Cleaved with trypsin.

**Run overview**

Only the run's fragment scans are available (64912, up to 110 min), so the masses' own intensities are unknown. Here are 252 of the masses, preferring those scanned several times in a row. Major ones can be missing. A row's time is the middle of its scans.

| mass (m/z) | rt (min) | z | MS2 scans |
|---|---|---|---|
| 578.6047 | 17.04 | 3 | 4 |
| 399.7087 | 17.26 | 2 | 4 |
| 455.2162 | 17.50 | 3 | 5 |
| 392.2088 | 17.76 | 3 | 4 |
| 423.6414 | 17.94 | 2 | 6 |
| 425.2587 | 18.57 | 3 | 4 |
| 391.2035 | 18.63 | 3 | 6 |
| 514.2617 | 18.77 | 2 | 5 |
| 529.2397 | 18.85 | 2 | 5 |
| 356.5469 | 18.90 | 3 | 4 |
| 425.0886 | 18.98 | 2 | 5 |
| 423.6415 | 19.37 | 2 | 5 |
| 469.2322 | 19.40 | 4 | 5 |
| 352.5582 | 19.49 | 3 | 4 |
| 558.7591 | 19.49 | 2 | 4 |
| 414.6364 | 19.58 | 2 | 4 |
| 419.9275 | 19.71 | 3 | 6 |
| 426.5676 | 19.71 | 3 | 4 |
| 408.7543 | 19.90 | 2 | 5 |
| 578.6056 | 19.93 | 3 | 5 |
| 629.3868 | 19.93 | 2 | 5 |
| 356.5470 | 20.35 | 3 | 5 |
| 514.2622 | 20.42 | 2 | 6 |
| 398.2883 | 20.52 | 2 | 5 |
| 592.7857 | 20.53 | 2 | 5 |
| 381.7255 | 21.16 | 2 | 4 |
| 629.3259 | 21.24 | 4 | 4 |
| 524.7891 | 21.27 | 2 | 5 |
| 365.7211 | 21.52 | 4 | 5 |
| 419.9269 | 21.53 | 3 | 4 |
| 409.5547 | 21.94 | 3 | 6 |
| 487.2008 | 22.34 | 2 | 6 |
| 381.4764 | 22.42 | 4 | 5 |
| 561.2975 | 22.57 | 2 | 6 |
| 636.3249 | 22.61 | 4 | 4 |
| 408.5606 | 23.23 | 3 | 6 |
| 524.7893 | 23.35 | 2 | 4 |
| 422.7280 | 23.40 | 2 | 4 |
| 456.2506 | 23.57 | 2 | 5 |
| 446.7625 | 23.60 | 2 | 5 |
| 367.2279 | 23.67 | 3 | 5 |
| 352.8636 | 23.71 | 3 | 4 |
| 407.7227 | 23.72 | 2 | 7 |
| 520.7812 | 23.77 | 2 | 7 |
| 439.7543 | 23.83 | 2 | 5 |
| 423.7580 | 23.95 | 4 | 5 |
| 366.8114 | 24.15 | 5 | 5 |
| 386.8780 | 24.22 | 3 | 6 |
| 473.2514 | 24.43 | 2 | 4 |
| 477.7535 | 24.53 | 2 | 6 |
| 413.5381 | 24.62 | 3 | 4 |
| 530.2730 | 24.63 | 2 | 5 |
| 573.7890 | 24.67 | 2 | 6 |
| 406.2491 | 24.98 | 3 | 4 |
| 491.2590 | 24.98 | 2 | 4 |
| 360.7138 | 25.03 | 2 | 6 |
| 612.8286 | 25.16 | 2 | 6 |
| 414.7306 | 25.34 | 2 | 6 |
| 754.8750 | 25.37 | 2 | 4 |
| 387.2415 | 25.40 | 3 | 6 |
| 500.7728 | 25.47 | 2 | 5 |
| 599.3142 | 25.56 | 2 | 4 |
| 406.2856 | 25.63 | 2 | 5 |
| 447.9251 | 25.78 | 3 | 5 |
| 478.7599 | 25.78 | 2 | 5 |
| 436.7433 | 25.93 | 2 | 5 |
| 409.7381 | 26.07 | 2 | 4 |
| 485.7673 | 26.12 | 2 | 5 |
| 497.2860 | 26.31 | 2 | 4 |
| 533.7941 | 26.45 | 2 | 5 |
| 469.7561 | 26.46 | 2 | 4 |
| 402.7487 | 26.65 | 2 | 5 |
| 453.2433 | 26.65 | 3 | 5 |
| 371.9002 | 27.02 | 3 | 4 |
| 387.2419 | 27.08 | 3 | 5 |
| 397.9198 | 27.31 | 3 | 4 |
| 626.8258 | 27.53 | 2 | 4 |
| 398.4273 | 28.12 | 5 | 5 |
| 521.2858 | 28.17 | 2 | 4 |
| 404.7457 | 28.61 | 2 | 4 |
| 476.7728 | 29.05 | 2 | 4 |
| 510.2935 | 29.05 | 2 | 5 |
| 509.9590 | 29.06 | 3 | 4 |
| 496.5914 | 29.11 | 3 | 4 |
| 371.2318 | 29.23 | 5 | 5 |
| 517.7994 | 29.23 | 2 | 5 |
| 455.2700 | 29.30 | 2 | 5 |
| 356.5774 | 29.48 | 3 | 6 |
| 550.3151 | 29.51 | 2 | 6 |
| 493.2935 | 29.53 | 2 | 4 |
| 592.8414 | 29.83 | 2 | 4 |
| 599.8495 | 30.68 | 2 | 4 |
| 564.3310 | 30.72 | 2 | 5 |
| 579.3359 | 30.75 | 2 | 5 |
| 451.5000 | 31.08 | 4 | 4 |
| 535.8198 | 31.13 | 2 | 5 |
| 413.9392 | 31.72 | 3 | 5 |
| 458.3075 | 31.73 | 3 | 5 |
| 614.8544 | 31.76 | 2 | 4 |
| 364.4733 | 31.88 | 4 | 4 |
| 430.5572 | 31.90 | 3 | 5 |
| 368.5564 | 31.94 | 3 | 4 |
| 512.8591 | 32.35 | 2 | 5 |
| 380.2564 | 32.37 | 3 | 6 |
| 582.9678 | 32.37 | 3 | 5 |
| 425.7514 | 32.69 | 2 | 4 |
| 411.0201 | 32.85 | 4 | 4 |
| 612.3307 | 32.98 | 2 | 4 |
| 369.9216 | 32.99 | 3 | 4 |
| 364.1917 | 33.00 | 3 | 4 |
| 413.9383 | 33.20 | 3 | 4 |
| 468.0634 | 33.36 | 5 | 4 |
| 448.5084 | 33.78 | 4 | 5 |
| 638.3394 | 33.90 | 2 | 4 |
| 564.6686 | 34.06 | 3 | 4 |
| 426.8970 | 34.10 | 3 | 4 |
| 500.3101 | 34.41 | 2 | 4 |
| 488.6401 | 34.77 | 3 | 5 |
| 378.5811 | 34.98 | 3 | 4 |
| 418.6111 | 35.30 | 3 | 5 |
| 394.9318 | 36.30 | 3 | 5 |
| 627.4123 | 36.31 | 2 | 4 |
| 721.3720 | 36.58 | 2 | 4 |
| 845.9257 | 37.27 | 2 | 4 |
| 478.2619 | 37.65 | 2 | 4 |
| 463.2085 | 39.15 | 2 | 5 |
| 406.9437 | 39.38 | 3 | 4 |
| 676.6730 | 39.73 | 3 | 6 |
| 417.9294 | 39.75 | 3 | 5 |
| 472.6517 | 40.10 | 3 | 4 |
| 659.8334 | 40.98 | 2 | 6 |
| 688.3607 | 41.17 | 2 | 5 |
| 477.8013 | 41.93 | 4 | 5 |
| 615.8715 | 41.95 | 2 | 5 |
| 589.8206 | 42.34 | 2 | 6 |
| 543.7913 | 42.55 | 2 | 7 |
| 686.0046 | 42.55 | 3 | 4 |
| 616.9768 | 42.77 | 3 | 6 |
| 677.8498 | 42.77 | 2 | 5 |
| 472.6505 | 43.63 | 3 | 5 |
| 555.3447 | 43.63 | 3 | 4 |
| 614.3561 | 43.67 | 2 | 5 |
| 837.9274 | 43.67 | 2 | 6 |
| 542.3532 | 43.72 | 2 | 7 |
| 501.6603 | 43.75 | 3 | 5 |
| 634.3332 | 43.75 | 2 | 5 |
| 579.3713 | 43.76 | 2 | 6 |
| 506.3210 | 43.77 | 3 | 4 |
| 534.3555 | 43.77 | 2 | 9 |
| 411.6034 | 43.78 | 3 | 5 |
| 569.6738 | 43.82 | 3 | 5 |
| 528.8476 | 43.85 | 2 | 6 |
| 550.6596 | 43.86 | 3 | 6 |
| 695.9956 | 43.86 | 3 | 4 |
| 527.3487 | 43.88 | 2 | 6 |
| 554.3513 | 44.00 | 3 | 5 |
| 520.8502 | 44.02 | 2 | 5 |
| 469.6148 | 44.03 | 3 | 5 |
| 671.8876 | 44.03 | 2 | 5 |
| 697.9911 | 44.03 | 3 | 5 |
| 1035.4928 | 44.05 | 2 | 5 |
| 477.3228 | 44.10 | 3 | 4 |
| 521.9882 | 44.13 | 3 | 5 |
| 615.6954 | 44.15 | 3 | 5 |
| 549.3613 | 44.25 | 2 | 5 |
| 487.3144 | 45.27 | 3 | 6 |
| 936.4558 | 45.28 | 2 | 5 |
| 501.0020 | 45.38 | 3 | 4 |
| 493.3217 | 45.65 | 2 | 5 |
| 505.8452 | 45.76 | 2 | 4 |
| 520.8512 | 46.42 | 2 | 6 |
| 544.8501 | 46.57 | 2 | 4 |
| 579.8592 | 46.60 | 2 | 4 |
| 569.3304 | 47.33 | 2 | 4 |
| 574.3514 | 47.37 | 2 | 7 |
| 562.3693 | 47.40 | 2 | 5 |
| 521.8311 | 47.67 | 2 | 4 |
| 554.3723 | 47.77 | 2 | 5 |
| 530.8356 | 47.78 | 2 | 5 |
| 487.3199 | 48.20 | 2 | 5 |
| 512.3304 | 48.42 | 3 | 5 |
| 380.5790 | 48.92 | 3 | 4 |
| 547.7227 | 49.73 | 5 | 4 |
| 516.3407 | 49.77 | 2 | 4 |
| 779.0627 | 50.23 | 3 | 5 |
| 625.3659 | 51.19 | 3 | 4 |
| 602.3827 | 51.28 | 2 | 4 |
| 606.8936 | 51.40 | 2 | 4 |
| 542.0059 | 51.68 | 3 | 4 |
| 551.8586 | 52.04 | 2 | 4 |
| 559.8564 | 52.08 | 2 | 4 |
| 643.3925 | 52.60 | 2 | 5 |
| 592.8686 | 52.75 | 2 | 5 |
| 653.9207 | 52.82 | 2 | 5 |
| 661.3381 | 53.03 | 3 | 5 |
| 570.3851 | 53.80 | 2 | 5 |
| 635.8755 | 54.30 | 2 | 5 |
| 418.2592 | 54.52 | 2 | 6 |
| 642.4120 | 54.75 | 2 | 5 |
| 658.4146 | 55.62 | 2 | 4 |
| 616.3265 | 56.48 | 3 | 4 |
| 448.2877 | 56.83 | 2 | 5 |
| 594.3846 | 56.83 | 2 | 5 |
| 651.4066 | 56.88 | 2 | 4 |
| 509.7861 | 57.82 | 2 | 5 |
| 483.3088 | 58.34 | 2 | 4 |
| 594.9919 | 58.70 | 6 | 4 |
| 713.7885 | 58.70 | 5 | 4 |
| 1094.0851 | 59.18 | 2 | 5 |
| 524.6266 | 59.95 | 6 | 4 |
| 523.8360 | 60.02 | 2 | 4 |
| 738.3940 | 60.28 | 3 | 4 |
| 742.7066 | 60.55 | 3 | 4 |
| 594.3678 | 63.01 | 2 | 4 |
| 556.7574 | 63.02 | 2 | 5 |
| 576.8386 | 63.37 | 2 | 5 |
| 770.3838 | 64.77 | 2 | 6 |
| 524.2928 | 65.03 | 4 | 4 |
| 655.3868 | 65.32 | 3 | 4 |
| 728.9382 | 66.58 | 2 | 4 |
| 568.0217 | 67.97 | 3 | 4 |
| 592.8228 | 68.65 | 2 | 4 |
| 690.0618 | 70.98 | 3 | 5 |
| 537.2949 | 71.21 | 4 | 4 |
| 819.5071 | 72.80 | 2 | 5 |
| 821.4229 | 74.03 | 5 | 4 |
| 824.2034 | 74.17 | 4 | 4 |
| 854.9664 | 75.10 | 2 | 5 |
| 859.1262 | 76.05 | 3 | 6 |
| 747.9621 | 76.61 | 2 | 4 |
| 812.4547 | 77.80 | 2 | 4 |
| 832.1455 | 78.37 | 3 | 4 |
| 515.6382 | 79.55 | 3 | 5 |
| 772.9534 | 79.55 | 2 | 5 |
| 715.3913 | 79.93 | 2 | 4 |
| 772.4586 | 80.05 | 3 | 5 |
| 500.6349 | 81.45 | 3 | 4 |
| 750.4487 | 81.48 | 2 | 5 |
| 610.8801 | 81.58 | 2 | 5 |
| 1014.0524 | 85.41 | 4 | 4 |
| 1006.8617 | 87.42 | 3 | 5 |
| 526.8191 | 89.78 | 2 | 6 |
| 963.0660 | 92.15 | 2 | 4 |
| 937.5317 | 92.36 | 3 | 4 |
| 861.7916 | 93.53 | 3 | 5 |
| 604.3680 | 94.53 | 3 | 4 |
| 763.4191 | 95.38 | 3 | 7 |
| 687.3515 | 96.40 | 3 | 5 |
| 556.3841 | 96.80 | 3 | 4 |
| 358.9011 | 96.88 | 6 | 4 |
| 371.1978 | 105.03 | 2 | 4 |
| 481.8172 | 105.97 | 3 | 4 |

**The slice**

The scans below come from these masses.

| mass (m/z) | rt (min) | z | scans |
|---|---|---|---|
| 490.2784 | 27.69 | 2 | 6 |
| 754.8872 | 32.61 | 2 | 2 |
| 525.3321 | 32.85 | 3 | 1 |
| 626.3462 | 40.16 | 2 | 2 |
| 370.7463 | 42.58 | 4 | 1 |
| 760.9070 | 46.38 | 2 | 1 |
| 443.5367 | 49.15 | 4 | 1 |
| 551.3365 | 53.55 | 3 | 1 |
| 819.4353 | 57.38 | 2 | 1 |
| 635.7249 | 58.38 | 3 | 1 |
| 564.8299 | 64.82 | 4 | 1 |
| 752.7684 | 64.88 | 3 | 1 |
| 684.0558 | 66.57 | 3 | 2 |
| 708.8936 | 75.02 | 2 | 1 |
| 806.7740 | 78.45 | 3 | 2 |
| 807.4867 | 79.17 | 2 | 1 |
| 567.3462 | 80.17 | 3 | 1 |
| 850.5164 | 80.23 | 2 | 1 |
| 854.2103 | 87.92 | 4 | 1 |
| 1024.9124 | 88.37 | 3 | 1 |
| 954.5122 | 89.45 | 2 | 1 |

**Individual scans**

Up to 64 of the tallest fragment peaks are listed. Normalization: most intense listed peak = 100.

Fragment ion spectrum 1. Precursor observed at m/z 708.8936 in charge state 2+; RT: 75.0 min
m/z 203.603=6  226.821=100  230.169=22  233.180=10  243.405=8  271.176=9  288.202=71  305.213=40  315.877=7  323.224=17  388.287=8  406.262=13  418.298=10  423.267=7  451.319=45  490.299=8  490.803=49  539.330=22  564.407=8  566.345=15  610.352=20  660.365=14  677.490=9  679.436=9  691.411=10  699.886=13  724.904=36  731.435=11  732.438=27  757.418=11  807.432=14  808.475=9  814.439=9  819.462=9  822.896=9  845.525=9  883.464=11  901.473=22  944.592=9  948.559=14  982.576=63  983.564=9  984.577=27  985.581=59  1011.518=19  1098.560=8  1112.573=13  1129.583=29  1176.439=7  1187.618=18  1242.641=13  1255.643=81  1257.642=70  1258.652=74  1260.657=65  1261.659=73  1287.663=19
Possible sequences:
* [+304.2071]-TGFFGSVEIR (near certain)
Marked peaks: y2-NH3 (271.176); y2 (288.202); intact tag (305.213); b1 (406.262); b3 (610.352); y6 (660.365); prec-H2O++ (699.886); b4 (757.418); y7 (807.432); b5 (814.439); b6-H2O (883.464); b6 (901.473); y9 (1011.518); b8 (1129.583)

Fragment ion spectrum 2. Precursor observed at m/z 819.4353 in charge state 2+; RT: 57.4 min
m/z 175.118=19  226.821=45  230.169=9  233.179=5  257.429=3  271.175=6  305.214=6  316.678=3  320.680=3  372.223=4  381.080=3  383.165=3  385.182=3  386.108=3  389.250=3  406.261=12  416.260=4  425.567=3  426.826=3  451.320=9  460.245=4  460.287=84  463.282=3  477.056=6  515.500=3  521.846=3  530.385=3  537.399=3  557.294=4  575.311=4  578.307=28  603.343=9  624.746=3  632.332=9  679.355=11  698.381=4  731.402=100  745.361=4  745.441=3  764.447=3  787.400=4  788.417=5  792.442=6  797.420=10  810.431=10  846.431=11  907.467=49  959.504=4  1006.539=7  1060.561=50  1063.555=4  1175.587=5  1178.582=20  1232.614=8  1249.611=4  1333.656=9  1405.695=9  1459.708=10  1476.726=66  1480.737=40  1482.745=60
Possible sequences:
* [+304.2071]-TGDTIDVGDATLR (near certain)
Marked peaks: y1 (175.118); y2-NH3 (271.175); intact tag (305.214); y3-NH3 (372.223); y3 (389.250); b1 (406.261); y4 (460.287); b2 (463.282); y5 (575.311); b3 (578.307); y6 (632.332); b4 (679.355); y7 (731.402); a5 (764.447); b5 (792.442); prec-H2O++ (810.431); y8 (846.431); b6 (907.467); y9 (959.504); b7 (1006.539); y10 (1060.561); b8 (1063.555); y11 (1175.587); b9 (1178.582); y12 (1232.614); b10 (1249.611)

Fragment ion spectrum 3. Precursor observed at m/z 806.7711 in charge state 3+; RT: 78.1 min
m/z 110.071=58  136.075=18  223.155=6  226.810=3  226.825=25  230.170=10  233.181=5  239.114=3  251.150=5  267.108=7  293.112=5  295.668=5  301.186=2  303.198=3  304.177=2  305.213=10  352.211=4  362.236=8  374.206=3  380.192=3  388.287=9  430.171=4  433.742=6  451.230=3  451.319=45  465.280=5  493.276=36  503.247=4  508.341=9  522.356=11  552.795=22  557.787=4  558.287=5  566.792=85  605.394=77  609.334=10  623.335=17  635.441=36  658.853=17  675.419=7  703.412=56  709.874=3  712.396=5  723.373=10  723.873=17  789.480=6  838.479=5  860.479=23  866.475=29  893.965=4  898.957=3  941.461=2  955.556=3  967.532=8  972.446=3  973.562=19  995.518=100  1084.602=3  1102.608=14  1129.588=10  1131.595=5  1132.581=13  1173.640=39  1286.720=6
Possible sequences:
* [+304.2071]-GMPLYEHIAELN[-17.0265]GTPGK[+304.2071] (likely)
Marked peaks: Imm-H (110.071); Imm-Y (136.075); internal HI-CO (223.155); internal EH-CO (239.114); internal HI (251.150); internal EH (267.108); internal YE (293.112); y3++ (303.198); intact tag (305.213); b1 (362.236); internal PLY (374.206); internal EHI (380.192); internal YEH (430.171); internal EHIA (451.230); y1 (451.319); a2 (465.280); b2 (493.276); internal PLYE (503.247); y2 (508.341); b7-H2O++ (557.787); b7-H2O++ M+1 (558.287); b7++ (566.792); y3 (605.394); b8++ (623.335); b9++ (658.853); a4 (675.419); b4 (703.412); y11++ (712.396); b10++ (723.373); b10++ M+1 (723.873); a5 (838.479); y6 (860.479); b5 (866.475); y7-H2O (955.556); y7 (973.562); b6 (995.518); y8-H2O (1084.602); y8 (1102.608); b7 (1132.581); y9 (1173.640); y10 (1286.720)

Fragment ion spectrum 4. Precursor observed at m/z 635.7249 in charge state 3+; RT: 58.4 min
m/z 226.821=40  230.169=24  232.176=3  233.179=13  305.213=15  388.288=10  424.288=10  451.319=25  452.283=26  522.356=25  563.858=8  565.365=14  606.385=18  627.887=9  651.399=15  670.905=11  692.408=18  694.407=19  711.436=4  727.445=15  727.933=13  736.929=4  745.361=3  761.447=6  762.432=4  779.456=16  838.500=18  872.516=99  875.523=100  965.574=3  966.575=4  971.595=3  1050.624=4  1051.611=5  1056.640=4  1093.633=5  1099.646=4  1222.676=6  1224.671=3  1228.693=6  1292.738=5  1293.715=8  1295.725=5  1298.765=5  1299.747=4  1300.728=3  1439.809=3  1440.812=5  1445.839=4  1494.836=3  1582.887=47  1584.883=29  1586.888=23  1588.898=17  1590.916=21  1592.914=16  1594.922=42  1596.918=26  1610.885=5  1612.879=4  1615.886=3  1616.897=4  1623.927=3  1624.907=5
Possible sequences:
* [+304.2071]-FLEK[+304.2071]QEAK[+304.2071] (near certain)
Marked peaks: intact tag (305.213); a1 (424.288); y1 (451.319); b1 (452.283); y2 (522.356); b4++ (563.858); b2 (565.365); y5++ (606.385); b5++ (627.887); y3 (651.399); y6++ (670.905); b6++ (692.408); b3 (694.407); y7++ (727.445); b7++ (727.933); y4-H2O (761.447); y4-NH3 (762.432); y4 (779.456)

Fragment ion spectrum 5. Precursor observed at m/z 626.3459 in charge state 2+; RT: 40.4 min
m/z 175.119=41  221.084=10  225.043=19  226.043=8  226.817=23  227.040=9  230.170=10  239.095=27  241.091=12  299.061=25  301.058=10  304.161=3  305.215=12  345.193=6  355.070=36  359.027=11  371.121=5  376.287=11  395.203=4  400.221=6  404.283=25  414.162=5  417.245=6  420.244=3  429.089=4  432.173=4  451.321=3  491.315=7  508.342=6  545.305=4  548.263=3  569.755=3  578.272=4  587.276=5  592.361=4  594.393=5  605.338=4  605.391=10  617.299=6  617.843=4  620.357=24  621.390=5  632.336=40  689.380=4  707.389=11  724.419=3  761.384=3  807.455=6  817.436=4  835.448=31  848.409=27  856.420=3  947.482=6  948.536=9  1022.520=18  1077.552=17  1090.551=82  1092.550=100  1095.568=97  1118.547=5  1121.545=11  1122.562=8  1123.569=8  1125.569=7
Possible sequences:
* [+304.2071]-VSESQLER (near certain)
Marked peaks: y1 (175.119); y2 (304.161); intact tag (305.215); a1 (376.287); y3-NH3 (400.221); b1 (404.283); y3 (417.245); internal SESQ (432.173); b2 (491.315); y4 (545.305); a3 (592.361); b3 (620.357); y5 (632.336); b4-H2O (689.380); b4 (707.389); y6 (761.384); a5 (807.455); b5-H2O (817.436); b5 (835.448); y7 (848.409); b6 (948.536)

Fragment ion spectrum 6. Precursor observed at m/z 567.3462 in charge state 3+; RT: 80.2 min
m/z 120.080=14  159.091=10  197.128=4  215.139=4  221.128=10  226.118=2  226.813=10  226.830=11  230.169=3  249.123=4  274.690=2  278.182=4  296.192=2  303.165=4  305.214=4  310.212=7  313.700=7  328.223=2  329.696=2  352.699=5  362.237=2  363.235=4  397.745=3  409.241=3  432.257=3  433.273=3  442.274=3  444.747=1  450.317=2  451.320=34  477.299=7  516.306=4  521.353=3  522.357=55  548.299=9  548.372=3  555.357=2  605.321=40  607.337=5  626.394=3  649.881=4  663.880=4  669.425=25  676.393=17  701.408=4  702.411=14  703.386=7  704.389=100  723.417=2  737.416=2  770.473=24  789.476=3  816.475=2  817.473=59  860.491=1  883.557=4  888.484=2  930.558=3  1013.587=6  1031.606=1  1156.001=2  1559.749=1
Possible sequences:
* [+304.2071]-GADGVLITFAK[+304.2071] (near certain)
Marked peaks: Imm-F (120.080); internal IT-H2O (197.128); internal IT (215.139); internal TF-CO (221.128); internal TF (249.123); intact tag (305.214); internal LIT-H2O (310.212); internal LIT (328.223); b1 (362.237); b2 (433.273); y1 (451.320); y2 (522.357); b3 (548.299); b4 (605.321); y3 (669.425); a5 (676.393); b5 (704.389); y4 (770.473); a6 (789.476); b6 (817.473); y5 (883.557); b7 (930.558); b8-H2O (1013.587); b8 (1031.606)

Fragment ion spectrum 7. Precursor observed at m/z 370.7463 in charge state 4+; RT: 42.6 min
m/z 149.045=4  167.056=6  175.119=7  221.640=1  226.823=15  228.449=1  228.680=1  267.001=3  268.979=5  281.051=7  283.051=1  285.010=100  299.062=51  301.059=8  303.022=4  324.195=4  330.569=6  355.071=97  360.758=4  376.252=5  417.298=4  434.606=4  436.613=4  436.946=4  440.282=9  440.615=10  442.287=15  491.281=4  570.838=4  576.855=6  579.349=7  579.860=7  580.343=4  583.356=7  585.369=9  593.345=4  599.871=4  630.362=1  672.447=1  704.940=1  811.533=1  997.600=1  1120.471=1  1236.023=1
Possible sequences:
* [+304.2071]-ADRILK[+304.2071]R (very likely)
Marked peaks: y1 (175.119); b3++ (324.195); y5+++ (330.569); y3++ (360.758); b1 (376.252); y4++ (417.298); b2 (491.281); b3-NH3 (630.362)

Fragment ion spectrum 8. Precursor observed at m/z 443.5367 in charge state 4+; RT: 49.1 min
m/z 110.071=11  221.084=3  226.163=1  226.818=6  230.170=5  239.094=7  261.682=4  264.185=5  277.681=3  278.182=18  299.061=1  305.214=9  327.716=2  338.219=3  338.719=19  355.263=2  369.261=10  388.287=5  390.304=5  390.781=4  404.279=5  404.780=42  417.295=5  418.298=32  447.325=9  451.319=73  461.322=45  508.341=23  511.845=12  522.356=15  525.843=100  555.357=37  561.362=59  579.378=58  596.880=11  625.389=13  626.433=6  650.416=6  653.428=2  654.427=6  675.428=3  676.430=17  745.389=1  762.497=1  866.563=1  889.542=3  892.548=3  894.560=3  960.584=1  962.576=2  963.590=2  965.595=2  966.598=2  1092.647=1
Possible sequences:
* [+304.2071]-K[+304.2071]ALEAAGAK[+304.2071] (near certain)
Marked peaks: y1++ (226.163); y2++ (261.682); intact tag (305.214); b1++ (369.261); b2++ (404.780); y1 (451.319); b3++ (461.322); y2 (522.356); b4++ (525.843); b5++ (561.362); y3 (579.378); b6++ (596.880); b7++ (625.389); y4 (650.416)

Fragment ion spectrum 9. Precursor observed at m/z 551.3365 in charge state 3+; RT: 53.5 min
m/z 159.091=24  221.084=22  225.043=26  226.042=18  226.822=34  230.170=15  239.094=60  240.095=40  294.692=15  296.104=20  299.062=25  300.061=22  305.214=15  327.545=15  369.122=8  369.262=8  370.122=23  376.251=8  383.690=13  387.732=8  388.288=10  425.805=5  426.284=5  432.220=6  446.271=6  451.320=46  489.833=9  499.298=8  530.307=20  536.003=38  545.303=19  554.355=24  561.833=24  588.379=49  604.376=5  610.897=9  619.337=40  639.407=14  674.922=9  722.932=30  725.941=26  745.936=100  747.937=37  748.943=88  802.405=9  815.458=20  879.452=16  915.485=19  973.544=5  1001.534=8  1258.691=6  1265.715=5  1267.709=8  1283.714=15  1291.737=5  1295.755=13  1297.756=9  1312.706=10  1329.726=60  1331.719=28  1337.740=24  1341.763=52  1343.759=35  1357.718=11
Possible sequences:
* [+304.2071]-K[+304.2071]LQELGAT[+27.9949]R (toss-up)
Marked peaks: intact tag (305.214); b1++ (369.262); b2++ (425.805); y4 (432.220); b3++ (489.833); y5 (545.303); b4++ (554.355); b5++ (610.897); b6++ (639.407); b7++ (674.922); y7 (802.405); y8 (915.485)

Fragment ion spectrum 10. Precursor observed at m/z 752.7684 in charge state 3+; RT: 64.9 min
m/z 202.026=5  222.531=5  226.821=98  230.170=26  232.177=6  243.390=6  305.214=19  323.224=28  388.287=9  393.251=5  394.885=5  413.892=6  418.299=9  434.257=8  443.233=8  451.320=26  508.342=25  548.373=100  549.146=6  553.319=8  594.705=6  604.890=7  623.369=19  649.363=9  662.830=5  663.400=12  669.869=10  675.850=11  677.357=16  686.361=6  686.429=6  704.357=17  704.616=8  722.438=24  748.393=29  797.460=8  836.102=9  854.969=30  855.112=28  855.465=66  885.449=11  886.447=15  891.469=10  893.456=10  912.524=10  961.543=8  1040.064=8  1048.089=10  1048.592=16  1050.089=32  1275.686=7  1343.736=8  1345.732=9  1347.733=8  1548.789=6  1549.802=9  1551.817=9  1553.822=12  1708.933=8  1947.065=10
Possible sequences:
* [+304.2071]-EGWAHYLK[+304.2071]DPK[+304.2071] (near certain)
Marked peaks: intact tag (305.214); b1 (434.257); b5++ (443.233); y1 (451.320); y2 (548.373); a3 (649.363); y3 (663.400); b3 (677.357); y6++ (686.429); b4 (748.393); b8++ (797.460); b9++ (854.969); b5 (885.449); b9 (1708.933)

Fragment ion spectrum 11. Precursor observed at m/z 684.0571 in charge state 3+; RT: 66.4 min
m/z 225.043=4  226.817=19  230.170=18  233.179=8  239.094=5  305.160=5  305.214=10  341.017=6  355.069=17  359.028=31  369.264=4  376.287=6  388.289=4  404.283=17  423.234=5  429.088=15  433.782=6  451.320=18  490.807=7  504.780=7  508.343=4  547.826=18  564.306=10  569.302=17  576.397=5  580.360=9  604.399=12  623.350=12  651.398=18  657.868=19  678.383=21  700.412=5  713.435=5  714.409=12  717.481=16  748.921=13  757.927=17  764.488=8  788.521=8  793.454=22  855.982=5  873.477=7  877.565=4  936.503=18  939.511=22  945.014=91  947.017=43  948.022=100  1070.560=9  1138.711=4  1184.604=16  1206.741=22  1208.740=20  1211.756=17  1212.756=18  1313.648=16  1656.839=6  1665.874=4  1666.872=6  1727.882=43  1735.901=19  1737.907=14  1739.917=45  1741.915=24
Possible sequences:
* [+304.2071]-K[+304.2071]ENNYGLSITFR (near certain)
Marked peaks: y2-NH3 (305.160); intact tag (305.214); b1++ (369.264); y3 (423.234); b2++ (433.782); b3++ (490.807); b4++ (547.826); y5 (623.350); b6++ (657.868); prec-NH3+++ (678.383); b7++ (714.409); b8-H2O++ (748.921); b8++ (757.927); y7 (793.454); b10-H2O++ (855.982); y9 (1070.560); y10 (1184.604); y11 (1313.648)
Likely interfering peptide: [+304.2071]-VSLIAEK[+304.2071], 2+, precursor 684.44. Ions: y1 (451.320); y2 (580.360); b3 (604.399); y3 (651.398); b4 (717.481); y4 (764.488); b5 (788.521); y5 (877.565)

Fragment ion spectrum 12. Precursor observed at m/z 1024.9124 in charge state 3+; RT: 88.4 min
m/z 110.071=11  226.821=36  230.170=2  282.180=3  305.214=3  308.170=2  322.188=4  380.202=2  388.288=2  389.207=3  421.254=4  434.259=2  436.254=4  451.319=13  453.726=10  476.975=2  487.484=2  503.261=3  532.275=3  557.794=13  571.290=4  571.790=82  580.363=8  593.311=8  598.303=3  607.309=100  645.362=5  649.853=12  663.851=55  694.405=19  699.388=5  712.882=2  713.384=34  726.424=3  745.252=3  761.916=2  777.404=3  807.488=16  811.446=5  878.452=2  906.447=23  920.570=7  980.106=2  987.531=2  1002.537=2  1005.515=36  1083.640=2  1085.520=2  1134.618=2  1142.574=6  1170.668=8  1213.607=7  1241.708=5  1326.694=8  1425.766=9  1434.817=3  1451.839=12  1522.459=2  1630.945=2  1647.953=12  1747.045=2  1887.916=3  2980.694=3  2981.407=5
Possible sequences:
* [+304.2071]-ENTQEVHAIVPVPIASYLLNEK[+304.2071] (near certain)
Marked peaks: Imm-H (110.071); internal PIA (282.180); intact tag (305.214); internal VHA (308.170); internal HAI (322.188); internal VHAI (421.254); b1 (434.259); y1 (451.319); internal PIASY (532.275); b7++ (571.790); y2 (580.363); b8-H2O++ (598.303); b8++ (607.309); internal PIASYL (645.362); b9++ (663.851); y3 (694.405); b10++ (713.384); y10++ (726.424); b11++ (761.916); b4 (777.404); y4 (807.488); b12++ (811.446); a5 (878.452); b5 (906.447); y5 (920.570); b6 (1005.515); y6 (1083.640); b7 (1142.574); y7 (1170.668); b8 (1213.607); y8 (1241.708); b9 (1326.694); b10 (1425.766); y10-NH3 (1434.817); y10 (1451.839); y12-NH3 (1630.945); y12 (1647.953)

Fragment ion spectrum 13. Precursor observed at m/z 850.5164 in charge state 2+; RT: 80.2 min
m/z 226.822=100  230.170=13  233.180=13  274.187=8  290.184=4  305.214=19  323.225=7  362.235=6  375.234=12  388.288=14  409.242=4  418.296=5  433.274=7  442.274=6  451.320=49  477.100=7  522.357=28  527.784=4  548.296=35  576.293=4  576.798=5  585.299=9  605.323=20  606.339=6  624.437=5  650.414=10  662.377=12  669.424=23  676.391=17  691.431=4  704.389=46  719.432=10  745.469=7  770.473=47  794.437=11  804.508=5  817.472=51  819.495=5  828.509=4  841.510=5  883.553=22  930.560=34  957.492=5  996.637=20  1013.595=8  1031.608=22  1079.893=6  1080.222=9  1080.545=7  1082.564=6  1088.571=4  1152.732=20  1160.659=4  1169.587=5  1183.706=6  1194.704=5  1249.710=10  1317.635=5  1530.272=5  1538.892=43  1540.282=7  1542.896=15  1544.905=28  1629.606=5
The same neutral mass as scan 6, at another charge and at about the same time. Shared peaks include scan 6's b6, b7, b8, y1, y2, y3, y4 and y5.
Possible sequences:
* [+304.2071]-GADGVLITFAK[+304.2071] (near certain)
Marked peaks: intact tag (305.214); b1 (362.235); b2 (433.274); y1 (451.320); y2 (522.357); b3 (548.296); b4 (605.323); y3 (669.424); a5 (676.391); b5 (704.389); y4 (770.473); b6 (817.472); prec-H2O++ (841.510); y5 (883.553); b7 (930.560); y6 (996.637); b8-H2O (1013.595); b8 (1031.608); y8 (1152.732); b9-H2O (1160.659); b10 (1249.710)

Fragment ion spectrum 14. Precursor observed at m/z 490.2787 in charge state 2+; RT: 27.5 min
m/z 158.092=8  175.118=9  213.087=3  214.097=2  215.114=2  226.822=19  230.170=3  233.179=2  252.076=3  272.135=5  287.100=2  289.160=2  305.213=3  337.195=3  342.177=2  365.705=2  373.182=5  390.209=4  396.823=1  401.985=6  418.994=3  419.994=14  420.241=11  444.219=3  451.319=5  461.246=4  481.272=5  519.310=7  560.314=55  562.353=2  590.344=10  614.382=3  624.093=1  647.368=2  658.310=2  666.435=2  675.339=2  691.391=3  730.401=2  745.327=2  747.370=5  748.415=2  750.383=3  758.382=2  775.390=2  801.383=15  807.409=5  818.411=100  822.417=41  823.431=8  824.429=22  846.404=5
Possible sequences:
* [+304.2071]-DVATGGR (near certain)
Marked peaks: y1-NH3 (158.092); y1 (175.118); y2-NH3 (215.114); y3-NH3 (272.135); y3 (289.160); intact tag (305.213); y4-NH3 (373.182); y4 (390.209); b1 (420.241); y5-NH3 (444.219); y5 (461.246); prec-H2O++ (481.272); b2 (519.310); y6 (560.314); a3 (562.353); b3 (590.344); b4 (691.391); b5-H2O (730.401); b5 (748.415)

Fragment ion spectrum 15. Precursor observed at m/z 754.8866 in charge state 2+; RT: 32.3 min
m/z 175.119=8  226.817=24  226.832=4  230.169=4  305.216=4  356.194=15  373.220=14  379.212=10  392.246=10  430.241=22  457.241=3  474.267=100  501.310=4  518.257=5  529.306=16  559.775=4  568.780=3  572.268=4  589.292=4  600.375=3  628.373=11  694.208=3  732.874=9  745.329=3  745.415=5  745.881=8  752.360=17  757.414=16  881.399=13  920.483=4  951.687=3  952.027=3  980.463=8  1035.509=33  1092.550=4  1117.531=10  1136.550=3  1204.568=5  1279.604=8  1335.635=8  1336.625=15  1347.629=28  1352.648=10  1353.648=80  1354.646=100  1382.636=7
Possible sequences:
* [+304.2071]-SHVEYDTPTR (near certain)
Marked peaks: y1 (175.119); intact tag (305.216); y3-NH3 (356.194); y3 (373.220); b1 (392.246); y4-NH3 (457.241); y4 (474.267); a2 (501.310); b6++ (518.257); b2 (529.306); b7-H2O++ (559.775); b7++ (568.780); y5-NH3 (572.268); y5 (589.292); a3 (600.375); b3 (628.373); prec-H2O++ (745.881); y6 (752.360); b4 (757.414); y7 (881.399); b5 (920.483); y8 (980.463); b6 (1035.509); y9 (1117.531); b7 (1136.550)

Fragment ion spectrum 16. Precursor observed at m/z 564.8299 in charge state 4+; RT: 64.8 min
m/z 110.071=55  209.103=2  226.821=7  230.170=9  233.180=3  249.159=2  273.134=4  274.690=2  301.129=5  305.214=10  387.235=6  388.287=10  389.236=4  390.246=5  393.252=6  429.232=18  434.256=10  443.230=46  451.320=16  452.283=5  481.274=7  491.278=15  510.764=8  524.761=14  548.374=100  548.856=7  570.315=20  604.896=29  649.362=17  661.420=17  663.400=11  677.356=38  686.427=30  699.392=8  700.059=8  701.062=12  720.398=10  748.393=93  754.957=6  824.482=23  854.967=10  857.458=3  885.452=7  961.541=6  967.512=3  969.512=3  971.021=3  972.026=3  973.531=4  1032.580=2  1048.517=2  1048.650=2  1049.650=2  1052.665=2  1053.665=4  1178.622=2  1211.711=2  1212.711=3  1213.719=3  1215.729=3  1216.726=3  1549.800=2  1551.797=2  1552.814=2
Same neutral mass as scan 10, at another charge and at about the same time. Shared peaks include that scan's b4, b5, b5++, b9++, y1, y2, y3 and y6++.
Possible sequences:
* [+304.2071]-EGWAHYLK[+304.2071]DPK[+304.2071] (near certain)
Marked peaks: Imm-H (110.071); internal AH (209.103); internal HY-CO (273.134); y2++ (274.690); internal HY (301.129); intact tag (305.214); b1 (434.256); b5++ (443.230); y1 (451.320); b2 (491.278); b6++ (524.761); y2 (548.374); b9+++ (570.315); y5++ (604.896); a3 (649.362); internal LK[+304.2071]D (661.420); y3 (663.400); b3 (677.356); y6++ (686.427); a4 (720.398); b4 (748.393); y7++ (754.957); internal YLK[+304.2071]D (824.482); b9++ (854.967); a5 (857.458); b5 (885.452); b6 (1048.517)

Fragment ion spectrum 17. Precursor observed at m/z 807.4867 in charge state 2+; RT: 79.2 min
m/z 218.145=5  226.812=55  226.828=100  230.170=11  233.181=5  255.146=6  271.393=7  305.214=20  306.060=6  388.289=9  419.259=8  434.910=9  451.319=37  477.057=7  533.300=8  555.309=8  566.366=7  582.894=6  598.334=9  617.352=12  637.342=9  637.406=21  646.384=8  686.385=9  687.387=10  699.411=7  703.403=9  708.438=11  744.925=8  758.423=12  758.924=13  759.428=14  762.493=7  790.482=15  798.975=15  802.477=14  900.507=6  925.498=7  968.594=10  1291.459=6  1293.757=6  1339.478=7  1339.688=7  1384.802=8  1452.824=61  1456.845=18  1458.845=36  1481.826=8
Possible sequences:
* [+304.2071]-NNLGVISLNLPR (very likely)
Marked peaks: y2-NH3 (255.146); intact tag (305.214); b1 (419.259); b2 (533.300); b3 (646.384); b4-NH3 (686.385); y6 (699.411); b4 (703.403); prec-NH3++ (798.975); b5 (802.477); y9 (968.594)

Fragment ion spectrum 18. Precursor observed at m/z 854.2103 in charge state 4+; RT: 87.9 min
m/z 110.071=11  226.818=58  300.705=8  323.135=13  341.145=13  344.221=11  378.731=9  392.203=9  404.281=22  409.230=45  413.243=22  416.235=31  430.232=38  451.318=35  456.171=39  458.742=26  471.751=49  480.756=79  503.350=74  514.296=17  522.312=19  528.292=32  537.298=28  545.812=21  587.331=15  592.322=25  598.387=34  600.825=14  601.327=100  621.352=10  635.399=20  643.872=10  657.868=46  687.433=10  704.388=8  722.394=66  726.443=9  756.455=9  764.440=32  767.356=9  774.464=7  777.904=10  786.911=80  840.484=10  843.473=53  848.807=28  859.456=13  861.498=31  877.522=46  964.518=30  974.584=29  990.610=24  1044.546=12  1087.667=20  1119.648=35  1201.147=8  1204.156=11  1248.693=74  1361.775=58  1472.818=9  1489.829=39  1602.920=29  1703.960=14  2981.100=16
Possible sequences:
* [+304.2071]-VVPSSSLIPENDPTLLFANAGM[+15.9949]NQFK[+304.2071] (very likely)
Marked peaks: b1 (404.281); y1 (451.318); b2 (503.350); y2 (598.387); b4 (687.433); y3 (726.443); b5-H2O (756.455); b5 (774.464); y4 (840.484); b6 (861.498); b7 (974.584); y6 (1044.546); b8 (1087.667)
Likely interfering peptide: [+304.2071]-TTNTHTLQIEEILELLPHR, 3+, precursor 854.81. Ions: y3 (409.230); y4 (522.312); b3 (621.352); y5 (635.399); b4 (722.394); y6 (764.440); b5 (859.456); y7 (877.522); y8 (990.610); y9 (1119.648); y10 (1248.693); y11 (1361.775); y12 (1489.829); y13 (1602.920); y14 (1703.960)

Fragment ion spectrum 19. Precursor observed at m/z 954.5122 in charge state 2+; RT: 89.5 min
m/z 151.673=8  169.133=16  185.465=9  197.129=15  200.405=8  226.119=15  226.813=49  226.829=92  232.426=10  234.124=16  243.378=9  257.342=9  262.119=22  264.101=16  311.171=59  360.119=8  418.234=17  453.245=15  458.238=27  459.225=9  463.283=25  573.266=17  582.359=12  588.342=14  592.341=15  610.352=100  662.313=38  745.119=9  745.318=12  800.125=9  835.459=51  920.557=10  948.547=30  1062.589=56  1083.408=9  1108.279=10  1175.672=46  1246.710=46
Possible sequences:
* [+304.2071]-GTFPQLNLAPVNFDA (near certain)
Marked peaks: internal PV-CO (169.133); internal PV (197.129); internal PQ (226.119); internal NF-CO (234.124); internal NF (262.119); internal PVN (311.171); internal PQLN (453.245); internal PVNF (458.238); b2 (463.283); internal PVNFD (573.266); a3 (582.359); b3-H2O (592.341); b3 (610.352); y6 (662.313); b5 (835.459); a6 (920.557); b6 (948.547); b7 (1062.589); b8 (1175.672); b9 (1246.710)

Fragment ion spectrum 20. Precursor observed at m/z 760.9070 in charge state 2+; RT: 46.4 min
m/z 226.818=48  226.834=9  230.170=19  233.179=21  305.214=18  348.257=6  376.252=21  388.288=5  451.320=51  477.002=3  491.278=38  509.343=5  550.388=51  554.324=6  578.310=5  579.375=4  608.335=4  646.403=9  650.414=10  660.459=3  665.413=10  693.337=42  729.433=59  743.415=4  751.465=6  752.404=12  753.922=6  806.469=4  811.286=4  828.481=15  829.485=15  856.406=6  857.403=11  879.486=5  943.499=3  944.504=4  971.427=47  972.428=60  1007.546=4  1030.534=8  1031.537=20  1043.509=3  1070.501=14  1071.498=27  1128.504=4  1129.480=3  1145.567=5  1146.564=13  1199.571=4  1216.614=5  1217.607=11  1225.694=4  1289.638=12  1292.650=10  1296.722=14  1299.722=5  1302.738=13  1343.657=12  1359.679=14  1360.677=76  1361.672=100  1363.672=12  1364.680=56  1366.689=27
Possible sequences:
* [+304.2071]-ADSDYDVK[+304.2071] (near certain)
Marked peaks: intact tag (305.214); a1 (348.257); b1 (376.252); y1 (451.320); b2 (491.278); y2 (550.388); b3 (578.310); y3 (665.413); b4 (693.337); prec-NH3++ (752.404); y4 (828.481); y4 M+1 (829.485); b5 (856.406); y5 (943.499); b6 (971.427); y6 (1030.534); b7 (1070.501); y7 (1145.567)

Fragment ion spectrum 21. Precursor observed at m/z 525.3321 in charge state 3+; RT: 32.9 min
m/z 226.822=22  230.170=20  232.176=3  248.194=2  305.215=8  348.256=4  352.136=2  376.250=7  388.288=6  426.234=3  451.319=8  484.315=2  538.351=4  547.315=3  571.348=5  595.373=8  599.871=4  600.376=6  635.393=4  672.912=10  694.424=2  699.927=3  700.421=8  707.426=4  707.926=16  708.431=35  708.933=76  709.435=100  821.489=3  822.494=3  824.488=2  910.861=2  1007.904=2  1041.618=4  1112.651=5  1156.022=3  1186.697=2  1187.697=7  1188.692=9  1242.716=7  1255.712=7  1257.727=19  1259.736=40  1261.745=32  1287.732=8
Possible sequences:
* [+304.2071]-AGNK[+304.2071]GSK[+304.2071] (very likely)
Marked peaks: intact tag (305.215); a1 (348.256); b1 (376.250); y1 (451.319); y2 (538.351); b3 (547.315); y3 (595.373); y6++ (599.871)

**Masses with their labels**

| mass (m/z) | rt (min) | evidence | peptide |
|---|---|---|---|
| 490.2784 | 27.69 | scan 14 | [+304.2071]-DVATGGR |
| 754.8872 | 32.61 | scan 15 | [+304.2071]-SHVEYDTPTR |
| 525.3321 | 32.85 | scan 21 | [+304.2071]-AGNK[+304.2071]GSK[+304.2071] |
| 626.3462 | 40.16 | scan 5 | [+304.2071]-VSESQLER |
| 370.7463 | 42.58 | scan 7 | [+304.2071]-ADRILK[+304.2071]R |
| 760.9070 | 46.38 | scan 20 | [+304.2071]-ADSDYDVK[+304.2071] |
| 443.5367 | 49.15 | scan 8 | [+304.2071]-K[+304.2071]ALEAAGAK[+304.2071] |
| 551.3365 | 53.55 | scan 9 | [+304.2071]-K[+304.2071]LQELGAT[+27.9949]R (only a guess) |
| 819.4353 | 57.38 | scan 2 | [+304.2071]-TGDTIDVGDATLR |
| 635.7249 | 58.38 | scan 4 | [+304.2071]-FLEK[+304.2071]QEAK[+304.2071] |
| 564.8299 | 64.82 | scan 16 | [+304.2071]-EGWAHYLK[+304.2071]DPK[+304.2071] |
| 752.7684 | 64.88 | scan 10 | [+304.2071]-EGWAHYLK[+304.2071]DPK[+304.2071] |
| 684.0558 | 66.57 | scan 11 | [+304.2071]-K[+304.2071]ENNYGLSITFR |
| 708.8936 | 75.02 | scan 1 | [+304.2071]-TGFFGSVEIR |
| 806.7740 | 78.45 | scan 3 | [+304.2071]-GMPLYEHIAELN[-17.0265]GTPGK[+304.2071] (uncertain) |
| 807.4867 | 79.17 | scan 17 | [+304.2071]-NNLGVISLNLPR |
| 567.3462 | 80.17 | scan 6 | [+304.2071]-GADGVLITFAK[+304.2071] |
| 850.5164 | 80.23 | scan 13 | [+304.2071]-GADGVLITFAK[+304.2071] |
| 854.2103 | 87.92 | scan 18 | [+304.2071]-VVPSSSLIPENDPTLLFANAGM[+15.9949]NQFK[+304.2071] |
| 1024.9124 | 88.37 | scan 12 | [+304.2071]-ENTQEVHAIVPVPIASYLLNEK[+304.2071] |
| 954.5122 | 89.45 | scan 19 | [+304.2071]-GTFPQLNLAPVNFDA |